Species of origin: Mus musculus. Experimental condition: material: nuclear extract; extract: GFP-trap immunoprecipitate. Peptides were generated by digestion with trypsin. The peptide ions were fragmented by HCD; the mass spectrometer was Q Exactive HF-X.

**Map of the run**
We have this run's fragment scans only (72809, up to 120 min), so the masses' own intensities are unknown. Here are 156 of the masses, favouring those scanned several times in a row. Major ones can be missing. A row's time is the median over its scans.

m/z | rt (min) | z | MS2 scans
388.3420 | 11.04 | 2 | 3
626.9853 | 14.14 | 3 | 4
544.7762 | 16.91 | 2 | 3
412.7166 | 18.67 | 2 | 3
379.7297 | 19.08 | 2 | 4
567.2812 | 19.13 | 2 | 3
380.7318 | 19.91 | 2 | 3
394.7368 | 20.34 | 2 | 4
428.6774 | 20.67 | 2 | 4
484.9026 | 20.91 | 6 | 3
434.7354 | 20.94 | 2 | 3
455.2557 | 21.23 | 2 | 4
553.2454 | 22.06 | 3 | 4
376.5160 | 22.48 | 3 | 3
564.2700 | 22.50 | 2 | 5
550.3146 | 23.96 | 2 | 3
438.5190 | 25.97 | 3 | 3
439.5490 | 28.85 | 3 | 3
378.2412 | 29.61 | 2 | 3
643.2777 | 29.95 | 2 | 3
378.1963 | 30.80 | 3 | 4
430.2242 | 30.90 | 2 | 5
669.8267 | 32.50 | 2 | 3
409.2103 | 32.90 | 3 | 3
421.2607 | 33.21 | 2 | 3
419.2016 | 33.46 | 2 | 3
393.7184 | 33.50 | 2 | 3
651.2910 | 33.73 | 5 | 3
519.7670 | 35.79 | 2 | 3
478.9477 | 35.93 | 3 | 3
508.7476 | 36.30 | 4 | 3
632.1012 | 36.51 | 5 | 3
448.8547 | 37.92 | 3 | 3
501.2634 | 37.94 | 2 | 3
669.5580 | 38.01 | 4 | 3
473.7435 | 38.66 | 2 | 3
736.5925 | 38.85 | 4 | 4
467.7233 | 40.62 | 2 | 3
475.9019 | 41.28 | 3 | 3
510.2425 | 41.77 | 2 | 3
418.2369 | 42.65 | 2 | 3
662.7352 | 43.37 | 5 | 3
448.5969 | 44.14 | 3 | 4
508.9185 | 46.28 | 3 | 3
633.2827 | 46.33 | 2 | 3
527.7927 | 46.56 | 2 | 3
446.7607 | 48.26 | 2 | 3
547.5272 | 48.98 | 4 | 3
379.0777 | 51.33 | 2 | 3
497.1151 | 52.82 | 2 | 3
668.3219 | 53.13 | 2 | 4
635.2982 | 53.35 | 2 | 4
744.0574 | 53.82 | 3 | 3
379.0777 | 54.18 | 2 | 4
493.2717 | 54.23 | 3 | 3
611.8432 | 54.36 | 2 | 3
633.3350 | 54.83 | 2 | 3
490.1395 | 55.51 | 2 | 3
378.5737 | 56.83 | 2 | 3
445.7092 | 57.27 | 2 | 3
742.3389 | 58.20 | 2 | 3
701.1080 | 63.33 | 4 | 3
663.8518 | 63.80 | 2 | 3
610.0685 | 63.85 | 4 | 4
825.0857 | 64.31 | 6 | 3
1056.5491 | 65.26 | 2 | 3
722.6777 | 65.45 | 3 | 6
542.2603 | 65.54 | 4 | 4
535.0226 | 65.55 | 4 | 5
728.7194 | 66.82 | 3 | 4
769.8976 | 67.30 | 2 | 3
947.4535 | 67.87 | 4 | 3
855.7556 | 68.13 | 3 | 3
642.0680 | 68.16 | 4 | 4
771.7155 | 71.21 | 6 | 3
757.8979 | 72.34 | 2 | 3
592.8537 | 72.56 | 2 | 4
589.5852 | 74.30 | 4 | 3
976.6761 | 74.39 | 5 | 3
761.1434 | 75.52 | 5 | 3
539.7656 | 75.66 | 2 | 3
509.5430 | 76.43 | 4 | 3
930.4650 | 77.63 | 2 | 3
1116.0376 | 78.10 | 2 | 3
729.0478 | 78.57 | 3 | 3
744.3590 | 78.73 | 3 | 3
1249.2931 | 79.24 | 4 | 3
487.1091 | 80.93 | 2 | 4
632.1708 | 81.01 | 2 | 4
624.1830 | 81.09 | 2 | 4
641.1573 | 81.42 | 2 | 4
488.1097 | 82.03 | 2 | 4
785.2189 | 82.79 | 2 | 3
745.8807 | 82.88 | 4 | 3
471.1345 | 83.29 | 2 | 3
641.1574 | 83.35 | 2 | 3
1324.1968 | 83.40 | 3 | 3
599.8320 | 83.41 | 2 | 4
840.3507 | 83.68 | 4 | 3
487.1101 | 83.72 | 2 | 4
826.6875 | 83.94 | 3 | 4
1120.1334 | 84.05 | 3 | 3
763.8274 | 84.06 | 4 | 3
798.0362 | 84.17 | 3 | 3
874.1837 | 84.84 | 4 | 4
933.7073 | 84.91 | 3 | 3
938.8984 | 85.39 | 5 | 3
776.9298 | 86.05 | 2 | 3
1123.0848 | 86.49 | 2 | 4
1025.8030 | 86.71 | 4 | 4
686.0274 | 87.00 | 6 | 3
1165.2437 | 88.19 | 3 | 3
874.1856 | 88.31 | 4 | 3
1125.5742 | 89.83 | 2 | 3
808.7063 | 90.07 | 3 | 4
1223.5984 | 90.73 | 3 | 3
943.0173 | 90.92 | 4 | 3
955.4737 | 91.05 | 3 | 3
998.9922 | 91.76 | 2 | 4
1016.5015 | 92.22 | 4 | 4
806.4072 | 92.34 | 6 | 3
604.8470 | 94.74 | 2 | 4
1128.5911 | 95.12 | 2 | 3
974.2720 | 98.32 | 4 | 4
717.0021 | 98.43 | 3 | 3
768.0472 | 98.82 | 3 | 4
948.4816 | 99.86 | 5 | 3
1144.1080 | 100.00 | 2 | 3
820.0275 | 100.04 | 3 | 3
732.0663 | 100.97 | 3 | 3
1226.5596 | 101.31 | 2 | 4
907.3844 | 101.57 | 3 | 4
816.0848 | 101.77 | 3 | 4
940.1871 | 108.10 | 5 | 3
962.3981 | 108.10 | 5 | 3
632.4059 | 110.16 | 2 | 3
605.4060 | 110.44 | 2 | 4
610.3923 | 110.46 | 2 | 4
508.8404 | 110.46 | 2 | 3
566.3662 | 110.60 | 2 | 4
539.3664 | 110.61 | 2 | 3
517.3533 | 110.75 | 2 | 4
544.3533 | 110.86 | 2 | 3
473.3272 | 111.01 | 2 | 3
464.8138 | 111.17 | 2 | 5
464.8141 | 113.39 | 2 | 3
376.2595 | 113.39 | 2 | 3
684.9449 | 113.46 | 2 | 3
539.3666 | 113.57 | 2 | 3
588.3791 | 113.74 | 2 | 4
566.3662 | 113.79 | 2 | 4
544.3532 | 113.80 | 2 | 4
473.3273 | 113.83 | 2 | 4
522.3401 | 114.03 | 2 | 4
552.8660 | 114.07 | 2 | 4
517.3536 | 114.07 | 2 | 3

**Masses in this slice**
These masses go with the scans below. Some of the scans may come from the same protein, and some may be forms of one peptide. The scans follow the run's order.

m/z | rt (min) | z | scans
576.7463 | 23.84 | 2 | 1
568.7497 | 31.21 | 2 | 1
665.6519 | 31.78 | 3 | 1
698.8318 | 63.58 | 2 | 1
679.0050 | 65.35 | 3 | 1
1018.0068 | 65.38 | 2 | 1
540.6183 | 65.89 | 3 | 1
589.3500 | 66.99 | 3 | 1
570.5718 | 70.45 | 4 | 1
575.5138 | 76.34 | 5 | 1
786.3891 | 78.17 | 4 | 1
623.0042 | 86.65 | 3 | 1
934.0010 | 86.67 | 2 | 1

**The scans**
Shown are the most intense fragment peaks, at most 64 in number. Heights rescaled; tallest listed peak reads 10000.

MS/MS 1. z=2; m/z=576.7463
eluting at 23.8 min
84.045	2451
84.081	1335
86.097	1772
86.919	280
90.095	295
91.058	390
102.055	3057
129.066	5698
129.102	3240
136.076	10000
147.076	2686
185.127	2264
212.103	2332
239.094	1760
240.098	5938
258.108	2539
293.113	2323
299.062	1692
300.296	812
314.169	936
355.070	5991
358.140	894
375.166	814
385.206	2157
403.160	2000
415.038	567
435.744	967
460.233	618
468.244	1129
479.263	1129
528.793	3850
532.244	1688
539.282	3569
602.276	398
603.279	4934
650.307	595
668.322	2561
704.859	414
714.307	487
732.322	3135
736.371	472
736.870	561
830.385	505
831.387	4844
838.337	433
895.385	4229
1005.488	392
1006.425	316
Top candidate: EQYEAM(ox)AER(+10) (very high, 99%)
Fragment assignments: 84.05 imm E-18; 102.06 a_1; 136.08 imm Y; 185.13 y_1; 240.10 b_2-18; 258.11 b_2; 293.11 int YE; 314.17 y_2; 385.21 y_3; 403.16 b_3-18; 468.24 y_4-64; 532.24 y_4; 539.28 y_5-64; 603.28 y_5; 668.32 y_6-64; 714.31 y_6-18; 732.32 y_6; 831.39 y_7-64; 895.39 y_7; 1006.43 y_8-17

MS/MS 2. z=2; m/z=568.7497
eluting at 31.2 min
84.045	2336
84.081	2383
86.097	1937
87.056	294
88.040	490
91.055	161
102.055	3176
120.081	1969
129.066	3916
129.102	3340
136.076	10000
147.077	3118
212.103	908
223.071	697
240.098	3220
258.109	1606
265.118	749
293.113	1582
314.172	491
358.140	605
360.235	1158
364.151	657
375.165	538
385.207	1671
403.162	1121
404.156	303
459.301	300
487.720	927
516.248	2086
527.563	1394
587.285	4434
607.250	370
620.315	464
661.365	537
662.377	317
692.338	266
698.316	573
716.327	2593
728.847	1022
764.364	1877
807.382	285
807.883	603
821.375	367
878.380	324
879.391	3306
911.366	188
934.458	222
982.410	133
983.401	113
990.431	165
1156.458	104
Relative to scan 1, the neutral mass is about 15.99 Da lighter. The peaks in common include scan 1's b_2, y_2 and y_3. Moved by the same mass: that scan's y_4 to 516.25, y_5 to 587.29, y_6 to 716.33, y_7 to 879.39.
Top candidate: EQYEAMAER(+10) (very high, 99%)
Fragment assignments: 84.05 imm E-18; 102.06 a_1; 136.08 imm Y; 240.10 b_2-18; 258.11 b_2; 265.12 int YE-28; 293.11 int YE; 314.17 y_2; 364.15 int YEA; 385.21 y_3; 403.16 b_3-18; 516.25 y_4; 587.29 y_5; 698.32 y_6-18; 716.33 y_6; 879.39 y_7; 990.43 y_8-17

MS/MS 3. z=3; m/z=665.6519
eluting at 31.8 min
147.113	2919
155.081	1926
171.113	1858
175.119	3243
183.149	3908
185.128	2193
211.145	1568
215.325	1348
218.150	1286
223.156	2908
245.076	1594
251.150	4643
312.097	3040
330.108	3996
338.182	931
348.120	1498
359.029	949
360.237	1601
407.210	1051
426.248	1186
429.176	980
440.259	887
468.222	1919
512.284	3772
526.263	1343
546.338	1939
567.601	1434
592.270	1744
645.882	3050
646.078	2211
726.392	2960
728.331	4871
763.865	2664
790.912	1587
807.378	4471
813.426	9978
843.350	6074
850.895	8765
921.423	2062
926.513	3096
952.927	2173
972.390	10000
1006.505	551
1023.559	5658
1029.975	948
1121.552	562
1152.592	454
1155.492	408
Top candidate: HLSSTSDDEPLSSVNHAAK (very high, 99%)
From: Cap-specific mRNA (nucleoside-2'-O-)-methyltransferase 1 (Cmtr1, Q9DBC3)
Fragment assignments: 147.11 y_1; 183.15 int PL-28; 211.15 int PL; 218.15 y_2; 223.16 a_2; 245.08 int DE; 251.15 b_2; 338.18 b_3; 407.21 y_8^2; 426.25 y_4; 512.28 y_10^2; 526.26 b_5; 726.39 y_7; 728.33 b_7; 813.43 y_8; 843.35 b_8; 926.51 y_9; 972.39 b_9; 1023.56 y_10; 1152.59 y_11

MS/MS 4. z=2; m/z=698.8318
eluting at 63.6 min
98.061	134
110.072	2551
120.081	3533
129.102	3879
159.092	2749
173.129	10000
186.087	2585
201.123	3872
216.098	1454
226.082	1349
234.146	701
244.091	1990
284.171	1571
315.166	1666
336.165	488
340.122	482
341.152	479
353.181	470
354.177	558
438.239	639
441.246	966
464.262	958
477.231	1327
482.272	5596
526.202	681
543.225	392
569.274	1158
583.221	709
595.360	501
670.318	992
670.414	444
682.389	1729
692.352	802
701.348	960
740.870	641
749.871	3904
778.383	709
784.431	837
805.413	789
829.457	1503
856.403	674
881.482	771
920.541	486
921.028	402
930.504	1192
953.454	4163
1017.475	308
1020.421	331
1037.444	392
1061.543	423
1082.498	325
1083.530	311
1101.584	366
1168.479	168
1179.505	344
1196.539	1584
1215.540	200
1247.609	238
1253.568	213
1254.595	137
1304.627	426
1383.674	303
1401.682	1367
Top candidate: TVNEPWTMGFSK (very high, 99%)
From: Cap-specific mRNA (nucleoside-2'-O-)-methyltransferase 1 (Cmtr1, Q9DBC3)
Fragment assignments: 120.08 imm F; 129.10 y_1-18; 159.09 imm W; 173.13 a_2; 201.12 b_2; 216.10 int NE-28; 226.08 int NE-18; 234.15 y_2; 244.09 int NE; 315.17 b_3; 438.24 y_4; 477.23 y_8^2; 569.27 y_5; 670.32 y_6; 856.40 y_7; 953.45 y_8; 1082.50 y_9; 1179.51 y_10-17; 1196.54 y_10

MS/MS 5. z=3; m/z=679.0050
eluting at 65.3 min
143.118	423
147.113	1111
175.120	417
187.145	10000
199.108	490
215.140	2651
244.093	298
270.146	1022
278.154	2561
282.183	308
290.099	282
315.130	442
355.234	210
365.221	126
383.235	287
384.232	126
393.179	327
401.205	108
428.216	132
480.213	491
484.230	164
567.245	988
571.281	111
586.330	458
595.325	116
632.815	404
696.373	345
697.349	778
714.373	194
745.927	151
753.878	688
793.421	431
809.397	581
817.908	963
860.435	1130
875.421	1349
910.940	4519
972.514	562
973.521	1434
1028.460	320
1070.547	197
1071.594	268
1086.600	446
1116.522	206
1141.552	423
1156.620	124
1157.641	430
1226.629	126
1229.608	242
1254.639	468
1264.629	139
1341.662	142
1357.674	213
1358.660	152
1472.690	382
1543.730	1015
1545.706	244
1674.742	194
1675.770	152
Top candidate: TLADQLEGREELLSSDMK (very high, 99%)
From: Ribosomal oxygenase 2 (Riox2, Q8CD15)
Fragment assignments: 147.11 y_1; 187.15 a_2; 215.14 b_2; 244.09 int DQ; 278.15 y_2; 290.10 int SSD; 315.13 int ADQ; 393.18 y_3; 401.21 b_4; 428.22 int LADQ; 480.21 y_4; 567.25 y_5; 632.82 y_11^2; 753.88 y_13^2; 793.42 y_7; 809.40 y_14-17^2; 817.91 y_14^2; 875.42 y_15^2; 910.94 y_16^2; 1264.63 y_11
Apparently also in the isolation window: TPAILYTYSGLR [z=2] - 175.12 y_1; 199.11 b_2; 270.15 b_3; 595.33 y_5; 696.37 y_6; 972.51 y_8

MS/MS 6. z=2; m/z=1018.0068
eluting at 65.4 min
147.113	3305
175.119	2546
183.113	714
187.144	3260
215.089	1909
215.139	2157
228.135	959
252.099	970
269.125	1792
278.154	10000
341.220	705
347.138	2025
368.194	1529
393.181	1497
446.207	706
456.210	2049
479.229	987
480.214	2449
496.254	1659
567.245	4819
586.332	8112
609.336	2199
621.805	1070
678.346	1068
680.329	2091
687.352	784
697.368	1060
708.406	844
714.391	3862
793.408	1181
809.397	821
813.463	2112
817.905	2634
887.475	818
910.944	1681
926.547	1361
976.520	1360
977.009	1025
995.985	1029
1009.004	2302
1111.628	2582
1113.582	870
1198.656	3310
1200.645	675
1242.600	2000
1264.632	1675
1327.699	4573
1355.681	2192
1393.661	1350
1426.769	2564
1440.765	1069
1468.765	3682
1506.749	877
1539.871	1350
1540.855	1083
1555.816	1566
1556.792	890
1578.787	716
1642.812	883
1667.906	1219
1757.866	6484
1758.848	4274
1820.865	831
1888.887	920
The same neutral mass as scan 5, at another charge and at about the same time. Shared peaks include scan 5's y_2, y_3, y_4, y_5, y_7, y_11, y_14^2 and y_16^2.
Top candidate: TLADQLEGREELLSSDMK (very high, 99%)
From: Ribosomal oxygenase 2 (Riox2, Q8CD15)
Fragment assignments: 147.11 y_1; 187.14 a_2; 215.14 b_2; 278.15 y_2; 393.18 y_3; 480.21 y_4; 567.25 y_5; 621.81 b_11^2; 678.35 b_12^2; 680.33 y_6; 793.41 y_7; 809.40 y_14-17^2; 817.91 y_14^2; 910.94 y_16^2; 1009.00 precursor-18^2; 1242.60 b_11; 1264.63 y_11; 1355.68 b_12; 1393.66 y_12; 1440.77 a_13; 1468.77 b_13; 1506.75 y_13; 1555.82 b_14; 1642.81 b_15; 1757.87 b_16; 1820.87 y_16; 1888.89 b_17

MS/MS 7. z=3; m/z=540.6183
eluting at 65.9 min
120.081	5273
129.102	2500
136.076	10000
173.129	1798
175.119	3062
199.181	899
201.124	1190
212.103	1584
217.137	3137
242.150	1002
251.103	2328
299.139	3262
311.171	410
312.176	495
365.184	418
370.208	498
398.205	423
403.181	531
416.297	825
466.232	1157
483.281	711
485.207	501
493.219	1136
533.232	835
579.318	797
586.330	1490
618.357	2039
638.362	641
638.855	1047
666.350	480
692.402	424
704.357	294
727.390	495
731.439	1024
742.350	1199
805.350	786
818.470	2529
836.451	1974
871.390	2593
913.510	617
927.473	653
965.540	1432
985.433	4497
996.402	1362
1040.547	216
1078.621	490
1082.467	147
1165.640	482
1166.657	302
Top candidate: YYQSLFSLSDLKR (very high, 99%)
From: Ribosomal oxygenase 2 (Riox2, Q8CD15)
Fragment assignments: 120.08 imm F; 136.08 imm Y; 173.13 int SL-28; 175.12 y_1; 201.12 int SL; 299.14 a_2; 403.18 int SLSD; 416.30 y_3; 618.36 y_5; 638.36 y_11-18^2; 638.86 y_11-17^2; 731.44 y_6; 818.47 y_7; 871.39 b_7-18; 965.54 y_8; 1078.62 y_9

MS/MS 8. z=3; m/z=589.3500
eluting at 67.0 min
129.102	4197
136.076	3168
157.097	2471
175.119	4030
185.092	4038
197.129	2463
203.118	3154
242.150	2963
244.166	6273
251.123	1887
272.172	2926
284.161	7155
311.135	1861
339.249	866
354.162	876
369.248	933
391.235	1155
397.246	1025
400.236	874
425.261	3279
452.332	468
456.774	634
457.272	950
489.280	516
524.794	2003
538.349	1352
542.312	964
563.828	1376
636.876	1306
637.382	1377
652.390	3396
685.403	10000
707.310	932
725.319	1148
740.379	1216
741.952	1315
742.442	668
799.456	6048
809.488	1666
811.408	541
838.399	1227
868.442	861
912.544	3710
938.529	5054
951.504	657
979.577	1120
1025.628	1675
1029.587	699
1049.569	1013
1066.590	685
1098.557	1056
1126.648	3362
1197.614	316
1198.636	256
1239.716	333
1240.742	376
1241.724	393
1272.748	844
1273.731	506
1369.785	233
Top candidate: not identified

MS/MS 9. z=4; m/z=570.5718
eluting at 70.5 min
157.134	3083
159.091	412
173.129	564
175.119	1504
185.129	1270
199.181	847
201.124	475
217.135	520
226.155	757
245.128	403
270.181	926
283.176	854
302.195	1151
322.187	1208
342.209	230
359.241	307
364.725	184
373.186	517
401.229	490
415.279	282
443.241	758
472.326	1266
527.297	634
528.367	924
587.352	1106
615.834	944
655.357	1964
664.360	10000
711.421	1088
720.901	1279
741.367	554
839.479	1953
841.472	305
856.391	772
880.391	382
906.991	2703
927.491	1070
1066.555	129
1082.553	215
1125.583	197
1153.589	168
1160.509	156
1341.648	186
Top candidate: ALGPKPFQLPFRPQDDLLAR (very high, 99%)
From: Histone-lysine N-methyltransferase 2C (Kmt2c, Q8BRH4)
Fragment assignments: 157.13 a_2; 175.12 y_1; 185.13 b_2; 217.14 int PF-28; 226.16 int PK; 245.13 int PF; 283.18 int GPK; 359.24 y_3; 373.19 int PFQ; 401.23 int PFR; 443.24 y_11^3; 472.33 y_4; 587.35 y_5; 615.83 y_10^2; 655.36 y_11-18^2; 664.36 y_11^2; 711.42 b_7; 720.90 y_12^2; 741.37 int PFRPQD; 839.48 b_8; 906.99 y_15^2; 927.49 y_8

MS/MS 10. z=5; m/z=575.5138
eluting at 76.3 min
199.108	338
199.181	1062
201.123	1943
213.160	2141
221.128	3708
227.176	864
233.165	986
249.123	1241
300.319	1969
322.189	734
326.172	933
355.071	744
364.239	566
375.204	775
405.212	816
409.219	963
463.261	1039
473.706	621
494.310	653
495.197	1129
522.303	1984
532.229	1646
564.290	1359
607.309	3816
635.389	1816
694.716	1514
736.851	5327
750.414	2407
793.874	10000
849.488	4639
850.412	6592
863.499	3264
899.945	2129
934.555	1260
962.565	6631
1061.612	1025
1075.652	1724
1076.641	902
Top candidate: ISAIHILDVLVLNGSDVREQHFNQR (high, 90%)
From: Cap-specific mRNA (nucleoside-2'-O-)-methyltransferase 1 (Cmtr1, Q9DBC3)
Fragment assignments: 199.18 int IL-28; 201.12 b_2; 213.16 int VL; 227.18 int IL; 322.19 int AIH; 405.21 y_9^3; 409.22 int SAIH; 494.31 a_5; 522.30 b_5; 564.29 y_4; 607.31 y_9^2; 635.39 b_6; 736.85 y_12^2; 793.87 y_13^2; 850.41 y_14^2; 863.50 b_8; 899.95 y_15^2; 962.57 b_9; 1075.65 b_10

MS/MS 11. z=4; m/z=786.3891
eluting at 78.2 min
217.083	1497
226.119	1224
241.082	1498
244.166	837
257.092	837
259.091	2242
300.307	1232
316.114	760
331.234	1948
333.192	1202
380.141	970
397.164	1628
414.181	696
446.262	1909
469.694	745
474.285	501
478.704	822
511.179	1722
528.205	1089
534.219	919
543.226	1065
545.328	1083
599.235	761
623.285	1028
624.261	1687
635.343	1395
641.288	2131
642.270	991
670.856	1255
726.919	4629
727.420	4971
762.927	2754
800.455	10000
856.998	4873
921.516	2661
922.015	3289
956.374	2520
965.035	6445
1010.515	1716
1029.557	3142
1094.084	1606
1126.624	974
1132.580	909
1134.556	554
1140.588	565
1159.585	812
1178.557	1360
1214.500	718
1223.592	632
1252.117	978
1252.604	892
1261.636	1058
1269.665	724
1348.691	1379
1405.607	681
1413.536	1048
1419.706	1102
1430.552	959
Top candidate: QMHMIGEEEESEIFGLRFPLSHVDALK (very high, 99%)
From: Ribosomal oxygenase 2 (Riox2, Q8CD15)
Fragment assignments: 217.08 int ES; 241.08 int EE-18; 259.09 int EE; 316.11 int GEE; 331.23 y_3; 380.14 b_3-17; 397.16 b_3; 414.18 b_7^2; 446.26 y_4; 469.69 b_8-18^2; 474.29 int FGLR; 478.70 b_8^2; 511.18 b_4-17; 528.21 b_4; 534.22 b_9-18^2; 543.23 b_9^2; 545.33 y_5; 599.24 b_10-17^2; 623.29 b_5-18; 624.26 b_5-17; 641.29 b_5; 726.92 y_13^2; 727.42 y_13^2+i; 800.46 y_14^2; 857.00 y_15^2; 921.52 y_16^2; 922.02 y_16^2+i; 965.04 y_17^2; 1029.56 y_18^2; 1094.08 y_19^2; 1126.62 y_10; 1178.56 b_20-18^2; 1214.50 b_10; 1413.54 b_12-17; 1430.55 b_12

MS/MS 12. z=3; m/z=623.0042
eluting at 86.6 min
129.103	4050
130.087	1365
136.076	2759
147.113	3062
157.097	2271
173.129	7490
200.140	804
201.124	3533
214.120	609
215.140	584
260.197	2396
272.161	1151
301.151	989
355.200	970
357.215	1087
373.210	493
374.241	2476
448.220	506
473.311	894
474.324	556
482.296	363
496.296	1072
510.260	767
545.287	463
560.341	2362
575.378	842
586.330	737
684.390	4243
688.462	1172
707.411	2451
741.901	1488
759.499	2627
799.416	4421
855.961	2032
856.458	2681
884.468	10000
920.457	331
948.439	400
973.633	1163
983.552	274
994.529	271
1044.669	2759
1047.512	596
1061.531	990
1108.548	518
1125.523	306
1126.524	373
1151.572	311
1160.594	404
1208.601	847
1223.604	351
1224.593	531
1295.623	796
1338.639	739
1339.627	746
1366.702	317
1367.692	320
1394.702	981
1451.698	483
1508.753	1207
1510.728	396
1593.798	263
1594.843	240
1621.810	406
Top candidate: VGIDDVREYLFSVNIK (very high, 99%)
From: Cap-specific mRNA (nucleoside-2'-O-)-methyltransferase 1 (Cmtr1, Q9DBC3)
Fragment assignments: 129.10 a_2; 130.09 y_1-17; 136.08 imm Y; 147.11 y_1; 157.10 b_2; 214.12 int VN; 260.20 y_2; 272.16 y_5-17^2; 301.15 int SVN; 357.22 y_3-17; 374.24 y_3; 448.22 int FSVN; 473.31 y_4; 560.34 y_5; 684.39 y_11^2; 707.41 y_6; 741.90 y_12^2; 799.42 y_13^2; 855.96 y_14^2; 856.46 y_14^2+i; 884.47 y_15^2; 983.55 y_8; 1047.51 b_9; 1160.59 b_10; 1366.70 a_12; 1394.70 b_12
Apparently also in the isolation window: SIATLAITTLLK [z=2] - 201.12 b_2; 373.21 b_4; 575.38 y_5; 688.46 y_6; 759.50 y_7; 973.63 y_9; 1044.67 y_10

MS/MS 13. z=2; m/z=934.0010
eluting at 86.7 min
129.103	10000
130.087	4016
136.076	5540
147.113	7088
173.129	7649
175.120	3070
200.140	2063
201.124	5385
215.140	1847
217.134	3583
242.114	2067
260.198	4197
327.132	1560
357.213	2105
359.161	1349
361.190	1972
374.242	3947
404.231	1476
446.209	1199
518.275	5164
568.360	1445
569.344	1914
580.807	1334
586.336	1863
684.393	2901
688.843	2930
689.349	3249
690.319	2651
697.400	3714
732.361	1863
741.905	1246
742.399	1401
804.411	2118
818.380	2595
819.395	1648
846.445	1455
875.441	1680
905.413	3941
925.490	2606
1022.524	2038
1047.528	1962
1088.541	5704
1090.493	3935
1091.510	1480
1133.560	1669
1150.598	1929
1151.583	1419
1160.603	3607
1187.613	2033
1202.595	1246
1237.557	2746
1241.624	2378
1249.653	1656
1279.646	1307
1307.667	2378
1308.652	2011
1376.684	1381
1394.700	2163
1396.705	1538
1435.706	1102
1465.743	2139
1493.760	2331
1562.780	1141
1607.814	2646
Same neutral mass as scan 12, in a different charge state and at about the same time. Shared peaks include that scan's b_9, b_10, b_12, y_1, y_2, y_3, y_11^2 and y_12^2.
Top candidate: VGIDDVREYLFSVNIK (very high, 99%)
From: Cap-specific mRNA (nucleoside-2'-O-)-methyltransferase 1 (Cmtr1, Q9DBC3)
Fragment assignments: 129.10 a_2; 130.09 y_1-17; 136.08 imm Y; 147.11 y_1; 260.20 y_2; 357.21 y_3-17; 374.24 y_3; 580.81 b_10^2; 684.39 y_11^2; 688.84 b_12-18^2; 689.35 b_12-17^2; 741.91 y_12^2; 804.41 b_14^2; 925.49 precursor-17^2; 1047.53 b_9; 1160.60 b_10; 1307.67 b_11; 1376.68 b_12-18; 1394.70 b_12; 1493.76 b_13; 1607.81 b_14

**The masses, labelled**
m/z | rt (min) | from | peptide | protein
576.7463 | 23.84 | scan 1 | EQYEAM(ox)AER(+10) | -
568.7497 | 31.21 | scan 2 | EQYEAMAER(+10) | -
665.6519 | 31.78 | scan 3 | HLSSTSDDEPLSSVNHAAK | Cmtr1
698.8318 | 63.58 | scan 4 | TVNEPWTMGFSK | Cmtr1
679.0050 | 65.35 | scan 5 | TLADQLEGREELLSSDMK | Riox2
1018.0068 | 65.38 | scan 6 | TLADQLEGREELLSSDMK | Riox2
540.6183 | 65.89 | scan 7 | YYQSLFSLSDLKR | Riox2
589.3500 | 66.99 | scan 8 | unknown | -
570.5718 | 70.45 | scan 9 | ALGPKPFQLPFRPQDDLLAR | Kmt2c
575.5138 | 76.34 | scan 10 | ISAIHILDVLVLNGSDVREQHFNQR | Cmtr1
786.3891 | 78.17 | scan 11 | QMHMIGEEEESEIFGLRFPLSHVDALK | Riox2
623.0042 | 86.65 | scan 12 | VGIDDVREYLFSVNIK | Cmtr1
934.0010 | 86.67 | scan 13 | VGIDDVREYLFSVNIK | Cmtr1

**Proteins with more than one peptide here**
- Scans 3, 4, 10, 12 and 13: 4 peptides of Cap-specific mRNA (nucleoside-2'-O-)-methyltransferase 1 (Cmtr1, Q9DBC3). These scans cover residues 25-43, 450-465, 654-678 and 752-763 of its 837 residues.
- Scans 5, 6, 7 and 11: 3 peptides of Ribosomal oxygenase 2 (Riox2, Q8CD15). These scans cover residues 76-88, 314-331 and 402-428 of its 465 residues.